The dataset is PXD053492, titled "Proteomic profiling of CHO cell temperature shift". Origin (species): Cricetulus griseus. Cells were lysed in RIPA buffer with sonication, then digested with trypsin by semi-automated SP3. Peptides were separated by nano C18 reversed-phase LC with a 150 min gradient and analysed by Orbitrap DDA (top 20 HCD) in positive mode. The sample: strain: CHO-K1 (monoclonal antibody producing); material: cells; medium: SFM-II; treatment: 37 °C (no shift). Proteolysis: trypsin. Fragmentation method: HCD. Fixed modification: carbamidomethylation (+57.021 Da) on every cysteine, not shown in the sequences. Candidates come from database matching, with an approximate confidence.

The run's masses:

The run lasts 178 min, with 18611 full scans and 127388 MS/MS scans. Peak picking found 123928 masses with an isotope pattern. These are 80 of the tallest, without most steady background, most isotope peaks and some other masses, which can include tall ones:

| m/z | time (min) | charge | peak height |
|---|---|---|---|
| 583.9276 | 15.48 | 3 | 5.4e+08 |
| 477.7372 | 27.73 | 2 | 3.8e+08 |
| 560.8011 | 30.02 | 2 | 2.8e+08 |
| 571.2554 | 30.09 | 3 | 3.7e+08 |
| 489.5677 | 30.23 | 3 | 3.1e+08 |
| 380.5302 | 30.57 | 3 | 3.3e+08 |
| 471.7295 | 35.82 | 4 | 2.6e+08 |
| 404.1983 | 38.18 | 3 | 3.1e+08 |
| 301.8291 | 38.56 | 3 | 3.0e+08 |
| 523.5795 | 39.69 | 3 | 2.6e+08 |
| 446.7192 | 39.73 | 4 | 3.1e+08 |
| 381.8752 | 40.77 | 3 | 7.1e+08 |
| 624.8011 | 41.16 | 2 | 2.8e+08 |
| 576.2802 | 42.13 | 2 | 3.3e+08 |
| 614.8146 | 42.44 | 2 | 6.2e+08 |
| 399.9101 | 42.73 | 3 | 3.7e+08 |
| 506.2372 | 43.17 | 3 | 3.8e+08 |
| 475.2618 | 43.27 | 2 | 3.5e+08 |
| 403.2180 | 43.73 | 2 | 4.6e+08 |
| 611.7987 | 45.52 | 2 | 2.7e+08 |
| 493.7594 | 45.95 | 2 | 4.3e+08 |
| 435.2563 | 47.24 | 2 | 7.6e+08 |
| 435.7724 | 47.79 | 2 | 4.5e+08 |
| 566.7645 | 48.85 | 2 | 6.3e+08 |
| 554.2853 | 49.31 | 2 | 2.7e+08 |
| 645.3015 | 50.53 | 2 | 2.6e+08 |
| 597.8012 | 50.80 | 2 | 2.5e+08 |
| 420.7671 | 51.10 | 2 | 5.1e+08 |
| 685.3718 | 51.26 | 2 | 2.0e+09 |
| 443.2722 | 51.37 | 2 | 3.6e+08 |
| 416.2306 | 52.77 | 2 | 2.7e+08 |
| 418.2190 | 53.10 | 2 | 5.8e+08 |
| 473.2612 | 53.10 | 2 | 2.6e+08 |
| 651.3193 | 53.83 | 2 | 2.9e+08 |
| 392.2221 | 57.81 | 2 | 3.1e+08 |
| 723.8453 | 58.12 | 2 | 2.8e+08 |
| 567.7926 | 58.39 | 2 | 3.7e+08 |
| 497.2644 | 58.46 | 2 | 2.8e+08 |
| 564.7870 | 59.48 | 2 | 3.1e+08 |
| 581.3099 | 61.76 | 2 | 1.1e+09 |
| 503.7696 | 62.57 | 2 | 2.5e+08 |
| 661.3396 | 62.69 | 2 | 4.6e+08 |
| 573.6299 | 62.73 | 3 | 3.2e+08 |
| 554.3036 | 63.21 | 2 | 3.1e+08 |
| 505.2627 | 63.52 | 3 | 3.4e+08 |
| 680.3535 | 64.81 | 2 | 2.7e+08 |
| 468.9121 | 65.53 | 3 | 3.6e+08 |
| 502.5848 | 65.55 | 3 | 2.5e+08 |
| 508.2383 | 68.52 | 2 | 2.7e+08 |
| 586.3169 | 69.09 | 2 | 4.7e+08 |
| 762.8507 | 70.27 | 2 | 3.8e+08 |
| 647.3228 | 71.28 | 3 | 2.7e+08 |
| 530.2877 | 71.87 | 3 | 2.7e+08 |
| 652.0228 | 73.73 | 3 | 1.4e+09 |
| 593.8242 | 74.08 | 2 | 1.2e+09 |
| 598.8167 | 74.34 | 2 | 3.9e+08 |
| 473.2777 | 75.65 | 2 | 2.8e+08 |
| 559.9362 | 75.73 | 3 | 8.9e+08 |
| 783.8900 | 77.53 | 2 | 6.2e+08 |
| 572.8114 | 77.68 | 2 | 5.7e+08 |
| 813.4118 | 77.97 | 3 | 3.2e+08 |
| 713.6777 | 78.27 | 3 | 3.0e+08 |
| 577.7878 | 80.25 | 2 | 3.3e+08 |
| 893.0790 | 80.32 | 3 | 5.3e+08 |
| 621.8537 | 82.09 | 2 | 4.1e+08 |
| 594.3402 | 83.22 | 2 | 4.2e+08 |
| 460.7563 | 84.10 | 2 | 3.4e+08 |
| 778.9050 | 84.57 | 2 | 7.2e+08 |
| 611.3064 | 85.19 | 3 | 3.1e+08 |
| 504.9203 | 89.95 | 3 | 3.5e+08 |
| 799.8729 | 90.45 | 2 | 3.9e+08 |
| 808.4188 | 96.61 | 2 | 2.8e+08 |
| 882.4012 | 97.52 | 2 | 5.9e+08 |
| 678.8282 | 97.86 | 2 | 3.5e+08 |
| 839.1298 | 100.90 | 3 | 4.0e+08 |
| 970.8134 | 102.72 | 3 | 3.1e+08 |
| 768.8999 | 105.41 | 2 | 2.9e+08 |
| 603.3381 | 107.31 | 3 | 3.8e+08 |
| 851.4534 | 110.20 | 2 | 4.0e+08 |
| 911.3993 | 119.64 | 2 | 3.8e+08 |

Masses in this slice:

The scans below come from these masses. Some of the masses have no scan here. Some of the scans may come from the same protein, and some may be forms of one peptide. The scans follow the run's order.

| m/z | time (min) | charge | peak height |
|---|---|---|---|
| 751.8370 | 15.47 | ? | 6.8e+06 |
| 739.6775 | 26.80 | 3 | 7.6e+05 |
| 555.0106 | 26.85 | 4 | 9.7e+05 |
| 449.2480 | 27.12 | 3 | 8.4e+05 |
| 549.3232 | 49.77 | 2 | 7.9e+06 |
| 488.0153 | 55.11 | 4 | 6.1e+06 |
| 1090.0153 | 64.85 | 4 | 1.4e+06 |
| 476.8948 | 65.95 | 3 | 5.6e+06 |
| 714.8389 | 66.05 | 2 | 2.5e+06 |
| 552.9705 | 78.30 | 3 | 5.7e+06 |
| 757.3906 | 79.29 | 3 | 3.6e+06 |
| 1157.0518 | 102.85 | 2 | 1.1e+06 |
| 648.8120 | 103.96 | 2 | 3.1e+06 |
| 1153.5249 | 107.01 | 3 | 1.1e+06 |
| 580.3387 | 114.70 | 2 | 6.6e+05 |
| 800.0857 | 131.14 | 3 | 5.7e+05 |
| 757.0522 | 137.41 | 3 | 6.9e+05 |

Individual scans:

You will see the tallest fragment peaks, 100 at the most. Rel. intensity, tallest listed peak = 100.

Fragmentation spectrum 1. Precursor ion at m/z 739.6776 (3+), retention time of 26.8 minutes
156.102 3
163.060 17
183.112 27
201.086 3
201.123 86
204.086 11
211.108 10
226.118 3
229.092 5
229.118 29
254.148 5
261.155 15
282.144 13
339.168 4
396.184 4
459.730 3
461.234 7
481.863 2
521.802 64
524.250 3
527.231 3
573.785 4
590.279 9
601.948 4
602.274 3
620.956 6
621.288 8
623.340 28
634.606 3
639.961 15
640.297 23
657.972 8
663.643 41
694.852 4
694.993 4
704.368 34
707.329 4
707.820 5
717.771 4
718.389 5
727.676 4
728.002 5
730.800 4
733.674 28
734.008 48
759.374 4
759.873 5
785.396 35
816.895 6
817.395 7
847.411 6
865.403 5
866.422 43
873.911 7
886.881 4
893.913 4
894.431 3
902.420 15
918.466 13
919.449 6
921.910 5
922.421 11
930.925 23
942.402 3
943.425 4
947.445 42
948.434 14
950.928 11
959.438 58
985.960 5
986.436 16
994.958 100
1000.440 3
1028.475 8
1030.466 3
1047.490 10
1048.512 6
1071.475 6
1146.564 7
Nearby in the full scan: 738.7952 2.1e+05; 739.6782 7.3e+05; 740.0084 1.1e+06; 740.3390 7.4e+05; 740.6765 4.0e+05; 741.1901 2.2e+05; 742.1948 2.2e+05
Suggested sequence: EVAGGGNDENKVEAEKEAENK (prob. 99%)
Protein: High-mobility group nucleosome binding domain 5 (Hmgn5, G3I1P6)
Assignments: 261.155 y(2), 461.234 y(4), 590.279 y(5), 847.411 y(7), 459.730 y(8) 2+, 1047.490 y(9), 524.250 y(9) 2+, 1146.564 y(10), 573.785 y(10) 2+, 694.852 y(12) 2+, 759.374 y(13) 2+, 816.895 y(14) 2+, 873.911 y(15) 2+, 902.420 y(16) 2+, 930.925 y(17) 2+, 959.438 y(18) 2+, 639.961 y(18) 3+, 994.958 y(19) 2+, 663.643 y(19) 3+, 229.118 b(2), 1071.475 b(11), 1030.466 y(9)-NH3, 865.403 y(15)-NH3 2+, 893.913 y(16)-NH3 2+, 922.421 y(17)-NH3 2+, 950.928 y(18)-NH3 2+, 985.960 y(19)-H2O 2+, 986.436 y(19)-NH3 2+, 211.108 b(2)-H2O, 282.144 b(3)-H2O, 339.168 b(4)-H2O, 396.184 b(5)-H2O, 527.231 b(11)-H2O 2+, 201.123 a(2), 733.674 prec-H2O 3+, 734.008 prec-NH3 3+, 201.086 EA internal, 229.092 GGN internal, 640.297 y(18) 3+ isotope, 759.873 y(13) 2+ isotope, 817.395 y(14) 2+ isotope

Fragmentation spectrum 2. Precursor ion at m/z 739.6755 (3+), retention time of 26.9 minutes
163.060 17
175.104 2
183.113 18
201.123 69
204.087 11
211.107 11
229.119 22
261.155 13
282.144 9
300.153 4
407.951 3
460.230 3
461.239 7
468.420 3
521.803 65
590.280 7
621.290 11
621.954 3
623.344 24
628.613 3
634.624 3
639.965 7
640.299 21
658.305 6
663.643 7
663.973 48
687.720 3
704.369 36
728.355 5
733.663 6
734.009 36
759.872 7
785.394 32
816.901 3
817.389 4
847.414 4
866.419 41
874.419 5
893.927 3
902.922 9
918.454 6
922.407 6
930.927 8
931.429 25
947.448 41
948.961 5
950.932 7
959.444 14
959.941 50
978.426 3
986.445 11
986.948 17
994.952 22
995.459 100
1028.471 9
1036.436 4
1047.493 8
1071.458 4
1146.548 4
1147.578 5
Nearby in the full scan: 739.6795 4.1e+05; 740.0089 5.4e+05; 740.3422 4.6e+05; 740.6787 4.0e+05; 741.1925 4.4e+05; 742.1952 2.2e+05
Same precursor as scan 1 and at about the same time. Recurring here: scan 1's y(9), y(10), y(14) 2+, y(17) 2+, y(18) 2+, y(18) 3+, y(19) 2+ and y(19) 3+.
Suggested sequence: EVAGGGNDENKVEAEKEAENK (prob. 99%)
Protein: High-mobility group nucleosome binding domain 5 (Hmgn5, G3I1P6)
Assignments: 261.155 y(2), 461.239 y(4), 590.280 y(5), 847.414 y(7), 918.454 y(8), 1047.493 y(9), 1146.548 y(10), 816.901 y(14) 2+, 930.927 y(17) 2+, 959.444 y(18) 2+, 639.965 y(18) 3+, 994.952 y(19) 2+, 663.643 y(19) 3+, 229.119 b(2), 300.153 b(3), 1071.458 b(11), 922.407 y(17)-NH3 2+, 950.932 y(18)-NH3 2+, 986.445 y(19)-NH3 2+, 211.107 b(2)-H2O, 282.144 b(3)-H2O, 201.123 a(2), 733.663 prec-H2O 3+, 734.009 prec-NH3 3+, 986.948 y(19)-NH3 2+ isotope

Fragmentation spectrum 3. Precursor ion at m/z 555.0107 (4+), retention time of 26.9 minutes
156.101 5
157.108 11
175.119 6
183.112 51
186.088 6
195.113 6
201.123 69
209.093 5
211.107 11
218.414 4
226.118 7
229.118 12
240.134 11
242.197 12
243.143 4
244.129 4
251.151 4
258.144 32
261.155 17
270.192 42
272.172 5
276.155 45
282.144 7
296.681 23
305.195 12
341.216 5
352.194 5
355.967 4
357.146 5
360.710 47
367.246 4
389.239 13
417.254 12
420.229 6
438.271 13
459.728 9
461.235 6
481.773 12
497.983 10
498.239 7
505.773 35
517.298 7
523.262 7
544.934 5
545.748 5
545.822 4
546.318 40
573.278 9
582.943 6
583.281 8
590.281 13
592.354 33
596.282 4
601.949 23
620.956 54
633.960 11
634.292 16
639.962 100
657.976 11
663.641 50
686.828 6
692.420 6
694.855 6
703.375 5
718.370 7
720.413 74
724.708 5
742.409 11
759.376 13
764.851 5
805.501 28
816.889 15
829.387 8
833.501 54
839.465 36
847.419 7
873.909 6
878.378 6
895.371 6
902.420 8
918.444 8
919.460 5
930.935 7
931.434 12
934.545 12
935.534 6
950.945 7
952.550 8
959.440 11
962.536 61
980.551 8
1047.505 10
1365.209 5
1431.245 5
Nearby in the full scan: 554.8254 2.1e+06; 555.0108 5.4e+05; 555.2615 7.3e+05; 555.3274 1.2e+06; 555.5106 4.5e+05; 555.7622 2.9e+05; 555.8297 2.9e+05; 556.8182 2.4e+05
Same neutral mass as scan 1, at another charge and at about the same time. The peaks in common include that scan's y(13) 2+, y(14) 2+, y(15) 2+, y(16) 2+, y(17) 2+, y(18) 2+, y(18) 3+ and y(19) 3+.
Suggested sequence: EVAGGGNDENKVEAEKEAENK (prob. 99%)
Protein: High-mobility group nucleosome binding domain 5 (Hmgn5, G3I1P6)
Assignments: 261.155 y(2), 461.235 y(4), 590.281 y(5), 718.370 y(6), 847.419 y(7), 918.444 y(8), 459.728 y(8) 2+, 1047.505 y(9), 694.855 y(12) 2+, 759.376 y(13) 2+, 816.889 y(14) 2+, 544.934 y(14) 3+, 873.909 y(15) 2+, 582.943 y(15) 3+, 902.420 y(16) 2+, 601.949 y(16) 3+, 930.935 y(17) 2+, 620.956 y(17) 3+, 959.440 y(18) 2+, 639.962 y(18) 3+, 663.641 y(19) 3+, 497.983 y(19) 4+, 229.118 b(2), 243.143 y(2)-H2O, 244.129 y(2)-NH3, 211.107 b(2)-H2O, 282.144 b(3)-H2O, 201.123 a(2), 186.088 AGG internal, 498.239 y(19) 4+ isotope, 583.281 y(15) 3+ isotope, 931.434 y(17) 2+ isotope
Another precursor seems to contribute: RLPPQQIEK (2+, m/z 554.83): 270.192 b(2), 276.155 y(2), 367.246 b(3), 389.239 y(3), 517.298 y(4), 592.354 b(5), 720.413 b(6), 742.409 y(6), 833.501 b(7), 839.465 y(7), 952.550 y(8), 962.536 b(8)

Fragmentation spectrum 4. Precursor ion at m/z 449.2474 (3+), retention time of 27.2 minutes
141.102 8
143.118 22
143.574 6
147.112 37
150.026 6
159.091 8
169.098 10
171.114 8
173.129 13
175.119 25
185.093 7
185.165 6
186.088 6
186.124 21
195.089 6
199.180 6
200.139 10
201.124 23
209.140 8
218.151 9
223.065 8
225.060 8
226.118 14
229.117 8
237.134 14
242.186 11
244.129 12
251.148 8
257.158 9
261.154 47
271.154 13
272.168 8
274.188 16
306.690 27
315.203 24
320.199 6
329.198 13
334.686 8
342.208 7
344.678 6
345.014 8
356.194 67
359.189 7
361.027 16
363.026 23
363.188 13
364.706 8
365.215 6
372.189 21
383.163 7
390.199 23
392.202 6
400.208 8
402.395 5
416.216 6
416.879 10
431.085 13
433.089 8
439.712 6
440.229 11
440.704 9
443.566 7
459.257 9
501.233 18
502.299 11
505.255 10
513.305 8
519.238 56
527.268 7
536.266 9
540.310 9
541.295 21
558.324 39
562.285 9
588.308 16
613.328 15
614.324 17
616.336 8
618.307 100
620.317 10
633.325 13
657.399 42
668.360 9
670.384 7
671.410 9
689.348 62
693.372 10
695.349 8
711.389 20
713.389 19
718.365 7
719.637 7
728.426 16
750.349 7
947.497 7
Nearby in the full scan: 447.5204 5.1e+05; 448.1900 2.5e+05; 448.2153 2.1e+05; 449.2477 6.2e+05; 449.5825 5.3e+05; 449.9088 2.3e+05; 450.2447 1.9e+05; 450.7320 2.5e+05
Suggested sequence: LKTTNVAVEENK (prob. 99%)
Protein: High-mobility group nucleosome binding domain 5 (Hmgn5, G3I1P6)
Assignments: 147.112 y(1), 261.154 y(2), 390.199 y(3), 519.238 y(4), 618.307 y(5), 689.348 y(6), 242.186 b(2), 558.324 b(5), 657.399 b(6), 329.198 b(6) 2+, 728.426 b(7), 244.129 y(2)-NH3, 372.189 y(3)-H2O, 501.233 y(4)-H2O, 540.310 b(5)-H2O, 541.295 b(5)-NH3, 271.154 b(5)-NH3 2+, 320.199 b(6)-H2O 2+, 443.566 prec-NH3 3+, 143.118 VA-CO internal, 171.114 VA internal, 201.124 VE-CO internal, 229.117 VE internal, 416.216 TTNV internal

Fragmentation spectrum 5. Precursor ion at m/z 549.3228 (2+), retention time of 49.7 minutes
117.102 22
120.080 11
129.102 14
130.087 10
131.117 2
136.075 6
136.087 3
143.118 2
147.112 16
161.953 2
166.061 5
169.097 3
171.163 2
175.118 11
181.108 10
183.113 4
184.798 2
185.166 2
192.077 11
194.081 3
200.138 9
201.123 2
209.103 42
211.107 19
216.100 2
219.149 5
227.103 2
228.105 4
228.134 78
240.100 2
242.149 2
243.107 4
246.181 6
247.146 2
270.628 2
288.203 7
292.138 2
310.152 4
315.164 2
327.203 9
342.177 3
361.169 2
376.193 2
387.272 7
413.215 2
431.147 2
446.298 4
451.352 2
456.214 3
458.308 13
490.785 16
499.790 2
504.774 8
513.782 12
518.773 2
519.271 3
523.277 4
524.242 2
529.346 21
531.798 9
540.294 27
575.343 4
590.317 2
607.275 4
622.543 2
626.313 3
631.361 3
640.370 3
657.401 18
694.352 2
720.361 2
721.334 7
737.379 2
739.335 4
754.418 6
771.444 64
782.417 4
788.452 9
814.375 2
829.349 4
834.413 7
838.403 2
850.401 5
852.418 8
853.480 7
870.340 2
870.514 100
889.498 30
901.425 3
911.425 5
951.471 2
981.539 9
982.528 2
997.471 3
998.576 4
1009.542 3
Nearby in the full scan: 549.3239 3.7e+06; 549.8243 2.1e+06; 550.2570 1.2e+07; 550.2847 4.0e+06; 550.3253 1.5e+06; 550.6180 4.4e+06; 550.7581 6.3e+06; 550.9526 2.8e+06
Suggested sequence: VQVNQAAVLR (prob. 99%)
Protein: Deoxyribose-phosphate aldolase (Dera, A0A8C2MX69)
Assignments: 175.118 y(1), 288.203 y(2), 387.272 y(3), 458.308 y(4), 529.346 y(5), 657.401 y(6), 771.444 y(7), 870.514 y(8), 998.576 y(9), 499.790 y(9) 2+, 228.134 b(2), 327.203 b(3), 754.418 y(7)-NH3, 981.539 y(9)-NH3, 211.107 b(2)-NH3, 694.352 b(7)-NH3, 200.138 a(2), 242.149 AAV internal, 243.107 NQ internal, 342.177 QVN internal, 413.215 VNQA internal

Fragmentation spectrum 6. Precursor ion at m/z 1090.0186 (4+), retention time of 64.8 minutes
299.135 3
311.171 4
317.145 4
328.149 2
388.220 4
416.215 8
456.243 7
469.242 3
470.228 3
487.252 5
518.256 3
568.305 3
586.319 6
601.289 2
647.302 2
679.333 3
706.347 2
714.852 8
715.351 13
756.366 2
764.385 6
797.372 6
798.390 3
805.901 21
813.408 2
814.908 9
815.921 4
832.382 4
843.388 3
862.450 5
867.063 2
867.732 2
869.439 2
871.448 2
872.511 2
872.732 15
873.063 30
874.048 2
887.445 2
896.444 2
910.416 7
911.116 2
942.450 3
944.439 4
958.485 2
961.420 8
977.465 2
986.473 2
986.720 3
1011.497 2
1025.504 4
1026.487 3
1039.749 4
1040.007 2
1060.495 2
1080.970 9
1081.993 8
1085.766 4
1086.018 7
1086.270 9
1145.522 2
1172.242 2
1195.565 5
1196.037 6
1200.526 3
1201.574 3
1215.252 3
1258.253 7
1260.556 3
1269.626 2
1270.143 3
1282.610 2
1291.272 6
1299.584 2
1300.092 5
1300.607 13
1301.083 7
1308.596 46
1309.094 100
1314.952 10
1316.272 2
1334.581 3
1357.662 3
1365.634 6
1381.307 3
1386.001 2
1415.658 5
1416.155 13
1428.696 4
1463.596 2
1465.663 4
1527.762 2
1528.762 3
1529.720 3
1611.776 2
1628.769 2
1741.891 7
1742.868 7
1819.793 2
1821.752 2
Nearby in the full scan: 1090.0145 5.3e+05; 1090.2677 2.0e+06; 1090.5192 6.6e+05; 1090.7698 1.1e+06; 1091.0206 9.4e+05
Suggested sequence: TTNVAVEENKDVGAVTIPETKPEDVKEECNVENAENGEAK (prob. 99%)
Protein: High-mobility group nucleosome binding domain 5 (Hmgn5, G3I1P6)
Assignments: 518.256 y(5), 647.302 y(6), 832.382 y(8), 961.420 y(9), 1060.495 y(10), 1334.581 y(12), 1463.596 y(13), 1819.793 y(16), 910.416 y(16) 2+, 1080.970 y(19) 2+, 797.372 y(21) 3+, 1308.596 y(23) 2+, 872.732 y(23) 3+, 1415.658 y(25) 2+, 317.145 b(3), 416.215 b(4), 487.252 b(5), 586.319 b(6), 715.351 b(7), 1201.574 b(11), 601.289 b(11) 2+, 1357.662 b(13), 679.333 b(13) 2+, 1428.696 b(14), 714.852 b(14) 2+, 1527.762 b(15), 764.385 b(15) 2+, 814.908 b(16) 2+, 1741.891 b(17), 871.448 b(17) 2+, 1269.626 b(24) 2+, 1299.584 y(23)-H2O 2+, 1300.092 y(23)-NH3 2+, 299.135 b(3)-H2O, 469.242 b(5)-H2O, 470.228 b(5)-NH3, 568.305 b(6)-H2O, 1282.610 b(12)-H2O, 706.347 b(14)-NH3 2+, 1611.776 b(16)-NH3, 805.901 b(16)-H2O 2+, 862.450 b(17)-H2O 2+, 388.220 a(4), 1085.766 prec-NH3 4+, 328.149 PET internal, 456.243 PETK internal, 873.063 y(23) 3+ isotope, 1086.018 prec-NH3 4+ isotope, 1086.270 prec-NH3 4+ 2nd isotope, 1309.094 y(23) 2+ isotope, 1416.155 y(25) 2+ isotope, 1528.762 b(15) isotope

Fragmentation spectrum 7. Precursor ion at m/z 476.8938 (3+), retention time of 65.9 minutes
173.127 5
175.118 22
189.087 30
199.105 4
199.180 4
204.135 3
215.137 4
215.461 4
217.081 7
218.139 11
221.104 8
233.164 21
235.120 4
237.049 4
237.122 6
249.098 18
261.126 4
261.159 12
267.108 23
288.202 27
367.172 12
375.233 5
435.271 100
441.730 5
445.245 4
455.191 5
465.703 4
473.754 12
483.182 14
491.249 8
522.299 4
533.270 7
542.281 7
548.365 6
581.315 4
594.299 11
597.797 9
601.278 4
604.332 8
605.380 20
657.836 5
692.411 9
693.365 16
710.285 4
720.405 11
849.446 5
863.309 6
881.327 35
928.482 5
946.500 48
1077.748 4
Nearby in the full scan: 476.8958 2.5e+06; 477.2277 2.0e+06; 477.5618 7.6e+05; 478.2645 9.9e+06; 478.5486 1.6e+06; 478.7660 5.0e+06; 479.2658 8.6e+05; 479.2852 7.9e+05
Suggested sequence: DTEHPEDGIFIR (prob. 99%)
Protein: Mitotic checkpoint protein BUB3 (Bub3, A0A9J7JEA0)
Assignments: 175.118 y(1), 288.202 y(2), 435.271 y(3), 218.139 y(3) 2+, 605.380 y(5), 720.405 y(6), 849.446 y(7), 946.500 y(8), 473.754 y(8) 2+, 542.281 y(9) 2+, 217.081 b(2), 483.182 b(4), 881.327 b(8), 928.482 y(8)-H2O, 533.270 y(9)-H2O 2+, 597.797 y(10)-H2O 2+, 863.309 b(8)-H2O, 189.087 a(2), 455.191 a(4), 233.164 IF-CO internal, 235.120 HP internal, 249.098 EH-H2O internal, 261.159 IF internal, 267.108 EH internal

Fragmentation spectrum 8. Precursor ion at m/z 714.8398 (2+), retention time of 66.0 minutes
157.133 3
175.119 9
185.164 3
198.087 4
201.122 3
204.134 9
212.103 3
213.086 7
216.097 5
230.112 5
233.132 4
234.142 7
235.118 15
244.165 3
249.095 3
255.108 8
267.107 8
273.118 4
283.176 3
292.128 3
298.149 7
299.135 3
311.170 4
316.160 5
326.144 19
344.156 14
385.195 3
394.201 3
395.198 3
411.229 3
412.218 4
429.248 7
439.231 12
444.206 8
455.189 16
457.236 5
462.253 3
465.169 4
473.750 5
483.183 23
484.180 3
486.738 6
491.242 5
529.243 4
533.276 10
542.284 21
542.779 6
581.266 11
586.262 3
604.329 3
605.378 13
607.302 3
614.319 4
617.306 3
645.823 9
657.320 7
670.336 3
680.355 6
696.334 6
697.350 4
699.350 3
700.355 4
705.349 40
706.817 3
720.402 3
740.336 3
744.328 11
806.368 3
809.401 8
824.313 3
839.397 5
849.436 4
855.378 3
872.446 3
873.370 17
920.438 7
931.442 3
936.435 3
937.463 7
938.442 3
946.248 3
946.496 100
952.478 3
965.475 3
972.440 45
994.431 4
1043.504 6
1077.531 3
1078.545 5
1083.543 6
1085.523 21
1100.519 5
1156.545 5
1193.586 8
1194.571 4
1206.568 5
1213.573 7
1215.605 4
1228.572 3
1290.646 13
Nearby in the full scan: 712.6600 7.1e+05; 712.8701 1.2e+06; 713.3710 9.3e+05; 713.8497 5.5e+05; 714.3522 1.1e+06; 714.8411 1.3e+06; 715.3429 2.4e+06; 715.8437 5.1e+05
The same neutral mass as scan 7, in a different charge state and at about the same time. The peaks in common include scan 7's b(4), y(1), y(5), y(6), y(7), y(8), y(8) 2+ and y(9) 2+.
Suggested sequence: DTEHPEDGIFIR (prob. 99%)
Protein: Mitotic checkpoint protein BUB3 (Bub3, A0A9J7JEA0)
Assignments: 175.119 y(1), 605.378 y(5), 720.402 y(6), 849.436 y(7), 946.496 y(8), 473.750 y(8) 2+, 1083.543 y(9), 542.284 y(9) 2+, 657.320 y(11) 2+, 483.183 b(4), 824.313 b(7), 533.276 y(9)-H2O 2+, 1194.571 y(10)-H2O, 465.169 b(4)-H2O, 455.189 a(4)

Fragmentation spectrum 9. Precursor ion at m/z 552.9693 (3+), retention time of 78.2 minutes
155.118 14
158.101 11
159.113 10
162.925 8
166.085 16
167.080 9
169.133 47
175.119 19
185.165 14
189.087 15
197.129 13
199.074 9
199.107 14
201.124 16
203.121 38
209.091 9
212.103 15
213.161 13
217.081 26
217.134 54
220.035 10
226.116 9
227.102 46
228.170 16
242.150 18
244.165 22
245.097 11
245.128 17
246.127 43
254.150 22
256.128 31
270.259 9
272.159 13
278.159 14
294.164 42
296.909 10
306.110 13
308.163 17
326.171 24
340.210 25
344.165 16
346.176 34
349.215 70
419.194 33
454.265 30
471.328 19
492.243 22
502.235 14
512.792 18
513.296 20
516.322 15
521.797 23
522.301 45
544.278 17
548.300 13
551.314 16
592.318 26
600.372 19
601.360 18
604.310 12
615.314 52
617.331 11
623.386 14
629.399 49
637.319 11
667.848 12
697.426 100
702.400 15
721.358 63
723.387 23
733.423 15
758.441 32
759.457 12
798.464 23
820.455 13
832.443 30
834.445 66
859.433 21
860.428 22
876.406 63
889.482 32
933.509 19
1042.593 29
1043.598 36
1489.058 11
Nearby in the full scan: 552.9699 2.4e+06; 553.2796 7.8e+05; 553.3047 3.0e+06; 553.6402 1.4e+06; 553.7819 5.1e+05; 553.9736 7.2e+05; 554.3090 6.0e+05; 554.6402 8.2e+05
Suggested sequence: LSAM(ox)PVPFTPEVKPK (prob. 99%)
Protein: High-mobility group nucleosome binding domain 5 (Hmgn5, G3I1P6)
Assignments: 244.165 y(2), 471.328 y(4), 600.372 y(5), 697.426 y(6), 349.215 y(6) 2+, 798.464 y(7), 1042.593 y(9), 521.797 y(9) 2+, 201.124 b(2), 272.159 b(3), 419.194 b(4), 615.314 b(6), 859.433 b(8), 340.210 y(6)-H2O 2+, 512.792 y(9)-H2O 2+, 513.296 y(9)-NH3 2+, 254.150 b(3)-H2O, 551.314 b(6)-CH4SO, 306.110 SAM(ox) internal, 326.171 PEV internal, 344.165 M(ox)PV internal, 346.176 PFT internal, 454.265 PEVK internal, 860.428 b(8) isotope, 1043.598 y(9) isotope

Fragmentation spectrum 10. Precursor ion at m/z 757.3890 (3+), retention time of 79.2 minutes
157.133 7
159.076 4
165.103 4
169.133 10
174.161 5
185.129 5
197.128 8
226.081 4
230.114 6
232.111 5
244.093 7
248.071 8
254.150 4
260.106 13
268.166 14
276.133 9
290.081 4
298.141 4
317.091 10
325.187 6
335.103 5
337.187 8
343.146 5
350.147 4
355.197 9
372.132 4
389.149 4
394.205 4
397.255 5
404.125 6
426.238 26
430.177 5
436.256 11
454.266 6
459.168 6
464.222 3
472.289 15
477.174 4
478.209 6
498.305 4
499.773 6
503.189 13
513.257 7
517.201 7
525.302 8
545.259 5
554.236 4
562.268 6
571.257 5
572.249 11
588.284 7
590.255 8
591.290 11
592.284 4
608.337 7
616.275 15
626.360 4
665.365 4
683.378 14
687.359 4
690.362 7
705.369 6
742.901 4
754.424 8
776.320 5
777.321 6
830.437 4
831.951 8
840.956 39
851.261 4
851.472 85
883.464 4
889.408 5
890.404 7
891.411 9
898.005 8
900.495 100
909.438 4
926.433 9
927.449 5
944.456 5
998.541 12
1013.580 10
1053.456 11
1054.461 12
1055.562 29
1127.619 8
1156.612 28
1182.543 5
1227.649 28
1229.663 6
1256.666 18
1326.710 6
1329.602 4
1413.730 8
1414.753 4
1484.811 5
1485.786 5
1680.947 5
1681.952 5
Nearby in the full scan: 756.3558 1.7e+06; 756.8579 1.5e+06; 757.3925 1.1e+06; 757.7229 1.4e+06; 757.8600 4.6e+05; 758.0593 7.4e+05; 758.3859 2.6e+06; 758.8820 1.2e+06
Suggested sequence: AASCSIPVASVATGFPAGQTHLK (prob. 99%)
Protein: Deoxyribose-phosphate aldolase (Dera, A0A8C2MX69)
Assignments: 397.255 y(3), 498.305 y(4), 626.360 y(5), 683.378 y(6), 754.424 y(7), 851.472 y(8), 426.238 y(8) 2+, 998.541 y(9), 499.773 y(9) 2+, 1055.562 y(10), 1156.612 y(11), 1227.649 y(12), 1326.710 y(13), 1413.730 y(14), 742.901 y(15) 2+, 840.956 y(17) 2+, 230.114 b(3), 477.174 b(5), 590.255 b(6), 944.456 b(10), 665.365 y(6)-H2O, 831.951 y(17)-H2O 2+, 372.132 b(4)-H2O, 459.168 b(5)-H2O, 572.249 b(6)-H2O, 926.433 b(10)-H2O, 562.268 a(6), 268.166 PVA internal, 317.091 SCS-H2O internal, 335.103 SCS internal, 355.197 PVAS internal, 454.266 PVASV internal, 525.302 PVASVA internal, 592.284 PAGQTH internal

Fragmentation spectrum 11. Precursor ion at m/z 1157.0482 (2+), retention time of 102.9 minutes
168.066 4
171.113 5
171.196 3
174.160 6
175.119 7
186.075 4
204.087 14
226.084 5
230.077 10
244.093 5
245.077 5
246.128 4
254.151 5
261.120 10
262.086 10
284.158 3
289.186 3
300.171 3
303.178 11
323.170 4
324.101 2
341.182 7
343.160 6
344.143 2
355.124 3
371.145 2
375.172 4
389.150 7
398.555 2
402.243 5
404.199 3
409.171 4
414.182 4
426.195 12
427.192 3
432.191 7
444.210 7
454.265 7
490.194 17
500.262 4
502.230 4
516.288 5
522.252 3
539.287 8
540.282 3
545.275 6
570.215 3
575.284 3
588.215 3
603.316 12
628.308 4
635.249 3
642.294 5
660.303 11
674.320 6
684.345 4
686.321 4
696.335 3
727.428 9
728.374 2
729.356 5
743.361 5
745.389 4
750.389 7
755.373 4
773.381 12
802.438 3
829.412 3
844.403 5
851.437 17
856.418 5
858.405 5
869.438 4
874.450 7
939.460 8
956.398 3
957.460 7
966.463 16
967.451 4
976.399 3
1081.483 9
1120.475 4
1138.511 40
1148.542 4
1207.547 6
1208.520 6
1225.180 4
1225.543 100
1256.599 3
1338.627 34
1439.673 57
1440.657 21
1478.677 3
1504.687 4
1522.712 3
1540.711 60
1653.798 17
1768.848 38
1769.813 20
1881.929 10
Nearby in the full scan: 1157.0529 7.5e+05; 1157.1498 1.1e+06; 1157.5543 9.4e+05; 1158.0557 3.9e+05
Suggested sequence: AVTCIDLTTLSGDDTFSNVQR (prob. 99%)
Protein: Deoxyribose-phosphate aldolase (Dera, A0A8C2MX69)
Assignments: 175.119 y(1), 303.178 y(2), 402.243 y(3), 516.288 y(4), 603.316 y(5), 750.389 y(6), 851.437 y(7), 966.463 y(8), 1081.483 y(9), 1138.511 y(10), 1225.543 y(11), 1338.627 y(12), 1439.673 y(13), 1540.711 y(14), 1653.798 y(15), 1768.848 y(16), 1881.929 y(17), 171.113 b(2), 432.191 b(4), 545.275 b(5), 660.303 b(6), 773.381 b(7), 1208.520 y(11)-NH3, 1522.712 y(14)-H2O, 254.151 b(3)-H2O, 414.182 b(4)-H2O, 642.294 b(6)-H2O, 755.373 b(7)-H2O, 856.418 b(8)-H2O, 745.389 a(7), 1148.542 prec-NH3 2+, 262.086 TC internal, 375.172 TCI internal, 389.150 CID internal, 490.194 TCID internal, 502.230 CIDL internal

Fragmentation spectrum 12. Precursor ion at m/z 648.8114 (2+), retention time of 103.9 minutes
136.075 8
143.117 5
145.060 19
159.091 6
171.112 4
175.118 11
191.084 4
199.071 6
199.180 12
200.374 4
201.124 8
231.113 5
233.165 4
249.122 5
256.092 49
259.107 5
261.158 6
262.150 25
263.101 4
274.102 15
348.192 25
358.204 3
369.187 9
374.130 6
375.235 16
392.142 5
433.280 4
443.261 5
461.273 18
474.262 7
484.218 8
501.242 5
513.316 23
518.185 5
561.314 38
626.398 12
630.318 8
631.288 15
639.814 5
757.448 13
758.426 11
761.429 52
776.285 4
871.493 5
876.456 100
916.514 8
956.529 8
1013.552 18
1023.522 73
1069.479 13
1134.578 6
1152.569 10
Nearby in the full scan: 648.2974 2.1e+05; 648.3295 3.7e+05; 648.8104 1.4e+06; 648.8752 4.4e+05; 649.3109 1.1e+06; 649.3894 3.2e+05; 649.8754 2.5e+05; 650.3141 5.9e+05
Suggested sequence: GSEFDLSWISR (prob. 99%)
Protein: Deoxyribose-phosphate aldolase (Dera, A0A8C2MX69)
Assignments: 175.118 y(1), 262.150 y(2), 375.235 y(3), 561.314 y(4), 761.429 y(6), 876.456 y(7), 1023.522 y(8), 1152.569 y(9), 145.060 b(2), 274.102 b(3), 358.204 y(3)-NH3, 256.092 b(3)-H2O, 518.185 b(5)-H2O, 639.814 prec-H2O 2+, 201.124 LS internal, 263.101 FD internal, 392.142 EFD internal, 159.091 imm W

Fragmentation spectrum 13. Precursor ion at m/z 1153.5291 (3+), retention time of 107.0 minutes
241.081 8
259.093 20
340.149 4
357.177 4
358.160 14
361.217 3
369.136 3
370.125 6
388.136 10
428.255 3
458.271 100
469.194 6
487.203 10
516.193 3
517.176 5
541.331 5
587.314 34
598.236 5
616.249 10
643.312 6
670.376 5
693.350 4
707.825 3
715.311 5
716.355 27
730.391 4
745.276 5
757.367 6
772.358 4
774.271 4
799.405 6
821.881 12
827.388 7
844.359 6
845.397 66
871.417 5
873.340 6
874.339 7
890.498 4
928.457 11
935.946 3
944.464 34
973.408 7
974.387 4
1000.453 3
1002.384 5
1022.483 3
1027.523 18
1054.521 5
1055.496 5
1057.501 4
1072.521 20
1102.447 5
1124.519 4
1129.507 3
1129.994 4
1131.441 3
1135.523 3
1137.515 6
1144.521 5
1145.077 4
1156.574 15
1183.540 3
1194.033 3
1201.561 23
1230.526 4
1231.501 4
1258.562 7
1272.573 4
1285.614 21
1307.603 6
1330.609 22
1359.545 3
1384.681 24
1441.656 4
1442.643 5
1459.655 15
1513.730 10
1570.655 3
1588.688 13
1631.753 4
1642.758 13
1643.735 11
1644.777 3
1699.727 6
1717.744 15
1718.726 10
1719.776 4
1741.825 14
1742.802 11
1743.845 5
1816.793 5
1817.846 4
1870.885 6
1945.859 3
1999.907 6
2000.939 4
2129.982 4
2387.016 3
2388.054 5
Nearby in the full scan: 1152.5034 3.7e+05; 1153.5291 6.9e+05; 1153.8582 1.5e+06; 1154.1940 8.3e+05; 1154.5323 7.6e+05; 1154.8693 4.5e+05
Suggested sequence: IKAEVEEEVEEVEEVEEEEEQVEEEPSVR (prob. 99%)
Protein: Nucleolar protein 58 (Nop58, A0A8C2MFF6)
Assignments: 361.217 y(3), 458.271 y(4), 587.314 y(5), 716.355 y(6), 845.397 y(7), 944.464 y(8), 1072.521 y(9), 1201.561 y(10), 1330.609 y(11), 1459.655 y(12), 1588.688 y(13), 1717.744 y(14), 1816.793 y(15), 1945.859 y(16), 541.331 b(5), 670.376 b(6), 799.405 b(7), 928.457 b(8), 1027.523 b(9), 1156.574 b(10), 1285.614 b(11), 643.312 b(11) 2+, 1384.681 b(12), 1513.730 b(13), 757.367 b(13) 2+, 1642.758 b(14), 821.881 b(14) 2+, 1741.825 b(15), 871.417 b(15) 2+, 1870.885 b(16), 935.946 b(16) 2+, 1999.907 b(17), 1000.453 b(17) 2+, 1129.507 b(19) 2+, 2387.016 b(20), 1194.033 b(20) 2+, 1307.603 b(22) 2+, 827.388 y(7)-H2O, 1054.521 y(9)-H2O, 1055.496 y(9)-NH3, 1183.540 y(10)-H2O, 1441.656 y(12)-H2O, 1442.643 y(12)-NH3, 1699.727 y(14)-H2O, 241.081 EE-H2O internal, 259.093 EE internal, 340.149 EVE-H2O internal, 357.177 EQV internal, 358.160 EVE internal, 370.125 EEE-H2O internal, 388.136 EEE internal, 487.203 EVEE internal, 516.193 EEEQ internal, 517.176 EEEE internal

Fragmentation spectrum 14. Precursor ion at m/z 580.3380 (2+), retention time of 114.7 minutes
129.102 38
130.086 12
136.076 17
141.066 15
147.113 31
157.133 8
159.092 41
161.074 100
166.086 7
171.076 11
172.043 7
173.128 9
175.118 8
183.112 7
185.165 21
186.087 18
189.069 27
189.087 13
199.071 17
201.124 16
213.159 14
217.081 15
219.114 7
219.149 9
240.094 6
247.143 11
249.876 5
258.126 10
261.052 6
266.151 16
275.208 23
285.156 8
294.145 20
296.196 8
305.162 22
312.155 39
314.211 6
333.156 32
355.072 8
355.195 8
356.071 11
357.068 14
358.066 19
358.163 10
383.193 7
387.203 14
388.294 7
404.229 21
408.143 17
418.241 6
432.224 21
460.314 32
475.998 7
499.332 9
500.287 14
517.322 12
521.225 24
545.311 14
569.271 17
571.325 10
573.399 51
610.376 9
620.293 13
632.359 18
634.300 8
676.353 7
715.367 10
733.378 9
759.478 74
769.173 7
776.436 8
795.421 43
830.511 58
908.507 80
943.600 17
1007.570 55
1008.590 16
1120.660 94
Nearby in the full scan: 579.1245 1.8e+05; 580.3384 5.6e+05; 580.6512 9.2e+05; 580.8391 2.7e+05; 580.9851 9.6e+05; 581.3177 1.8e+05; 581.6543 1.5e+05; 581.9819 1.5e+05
Suggested sequence: ESLAWLSLIK (prob. 99%)
Protein: Deoxyribose-phosphate aldolase (Dera, A0A8C2MX69)
Assignments: 147.113 y(1), 460.314 y(4), 573.399 y(5), 759.478 y(6), 830.511 y(7), 943.600 y(8), 217.081 b(2), 129.102 y(1)-H2O, 130.086 y(1)-NH3, 199.071 b(2)-H2O, 312.155 b(3)-H2O, 383.193 b(4)-H2O, 569.271 b(5)-H2O, 189.087 a(2), 387.203 WLS internal, 500.287 WLSL internal, 159.092 imm W
Another precursor seems to contribute: GMGGAFVLVLYDEIKK (3+, m/z 580.65): 189.069 b(2), 275.208 y(2), 388.294 y(3), 632.359 y(5), 795.421 y(6), 908.507 y(7), 1120.660 y(9)

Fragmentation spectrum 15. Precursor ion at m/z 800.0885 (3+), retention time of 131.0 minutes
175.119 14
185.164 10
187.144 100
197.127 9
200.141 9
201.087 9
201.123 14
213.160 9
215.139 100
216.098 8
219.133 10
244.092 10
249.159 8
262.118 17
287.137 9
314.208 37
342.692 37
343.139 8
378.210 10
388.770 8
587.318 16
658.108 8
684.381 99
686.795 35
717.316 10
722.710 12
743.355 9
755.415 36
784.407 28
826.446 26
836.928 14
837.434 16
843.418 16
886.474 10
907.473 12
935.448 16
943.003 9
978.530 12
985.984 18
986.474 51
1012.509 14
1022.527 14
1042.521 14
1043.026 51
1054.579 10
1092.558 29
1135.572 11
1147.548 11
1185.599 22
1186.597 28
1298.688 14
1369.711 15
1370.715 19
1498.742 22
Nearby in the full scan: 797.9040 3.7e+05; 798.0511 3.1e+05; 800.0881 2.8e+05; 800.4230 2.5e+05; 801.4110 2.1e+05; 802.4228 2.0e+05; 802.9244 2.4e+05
Suggested sequence: TLVLTGQWEALYDEISQFRK selected as M+1 (prob. 90%)
Protein: Deoxyribose-phosphate aldolase (Dera, A0A8C2MX69)
Assignments: 1022.527 y(8), 1185.599 y(9), 1298.688 y(10), 1369.711 y(11), 1498.742 y(12), 935.448 y(15) 2+, 985.984 y(16) 2+, 1042.521 y(17) 2+, 215.139 b(2), 314.208 b(3), 197.127 b(2)-H2O, 187.144 a(2), 287.137 TGQ internal, 1043.026 y(17) 2+ isotope, 1186.597 y(9) isotope, 1370.715 y(11) isotope

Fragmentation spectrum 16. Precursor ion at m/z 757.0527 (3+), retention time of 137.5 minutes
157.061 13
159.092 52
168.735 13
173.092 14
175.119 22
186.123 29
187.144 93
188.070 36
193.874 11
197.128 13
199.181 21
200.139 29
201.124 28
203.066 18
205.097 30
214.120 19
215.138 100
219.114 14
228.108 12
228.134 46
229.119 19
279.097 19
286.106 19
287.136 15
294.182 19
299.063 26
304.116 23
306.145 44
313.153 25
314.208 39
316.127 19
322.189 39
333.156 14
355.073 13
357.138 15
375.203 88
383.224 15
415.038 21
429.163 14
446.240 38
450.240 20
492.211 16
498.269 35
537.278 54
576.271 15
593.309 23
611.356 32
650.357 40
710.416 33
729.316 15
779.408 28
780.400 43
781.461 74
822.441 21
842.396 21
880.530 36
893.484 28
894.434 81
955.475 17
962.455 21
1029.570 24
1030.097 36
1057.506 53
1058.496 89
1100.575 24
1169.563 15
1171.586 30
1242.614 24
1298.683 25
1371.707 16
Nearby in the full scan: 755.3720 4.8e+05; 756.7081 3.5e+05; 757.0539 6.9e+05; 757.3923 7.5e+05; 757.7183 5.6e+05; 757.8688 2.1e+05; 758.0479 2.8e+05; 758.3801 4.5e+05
Suggested sequence: TLVLTGQWEALYDEISQFR (prob. 99%)
Protein: Deoxyribose-phosphate aldolase (Dera, A0A8C2MX69)
Assignments: 175.119 y(1), 322.189 y(2), 450.240 y(3), 537.278 y(4), 650.357 y(5), 779.408 y(6), 894.434 y(7), 1057.506 y(8), 215.138 b(2), 314.208 b(3), 197.128 b(2)-H2O, 187.144 a(2), 287.136 TGQ internal, 159.092 imm W

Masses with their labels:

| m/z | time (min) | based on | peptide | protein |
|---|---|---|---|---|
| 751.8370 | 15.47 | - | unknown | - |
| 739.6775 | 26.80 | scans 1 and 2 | EVAGGGNDENKVEAEKEAENK | Hmgn5 |
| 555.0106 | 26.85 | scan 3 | EVAGGGNDENKVEAEKEAENK | Hmgn5 |
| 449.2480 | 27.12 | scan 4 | LKTTNVAVEENK | Hmgn5 |
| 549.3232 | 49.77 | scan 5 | VQVNQAAVLR | Dera |
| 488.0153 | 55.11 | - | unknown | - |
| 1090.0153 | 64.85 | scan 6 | TTNVAVEENKDVGAVTIPETKPEDVKEECNVENAENGEAK | Hmgn5 |
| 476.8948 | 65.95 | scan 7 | DTEHPEDGIFIR | Bub3 |
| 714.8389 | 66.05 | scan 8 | DTEHPEDGIFIR | Bub3 |
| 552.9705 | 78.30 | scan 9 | LSAM(ox)PVPFTPEVKPK | Hmgn5 |
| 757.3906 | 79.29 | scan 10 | AASCSIPVASVATGFPAGQTHLK | Dera |
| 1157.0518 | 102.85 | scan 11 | AVTCIDLTTLSGDDTFSNVQR | Dera |
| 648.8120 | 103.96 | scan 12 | GSEFDLSWISR | Dera |
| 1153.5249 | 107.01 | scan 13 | IKAEVEEEVEEVEEVEEEEEQVEEEPSVR | Nop58 |
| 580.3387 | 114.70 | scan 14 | ESLAWLSLIK | Dera |
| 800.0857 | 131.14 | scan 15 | TLVLTGQWEALYDEISQFRK selected as M+1 | Dera |
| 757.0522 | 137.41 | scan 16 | TLVLTGQWEALYDEISQFR | Dera |

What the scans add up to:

- Scans 1, 2, 3, 4, 6 and 9: 4 peptides of High-mobility group nucleosome binding domain 5 (Hmgn5, G3I1P6). These scans cover residues 21-35, 43-84 and 262-282 of its 297 residues.
- Scans 5, 10, 11, 12, 14, 15 and 16: 7 peptides of Deoxyribose-phosphate aldolase (Dera, A0A8C2MX69). These scans cover residues 7-27, 50-70, 115-137, 161-180 and 264-273 of its 318 residues.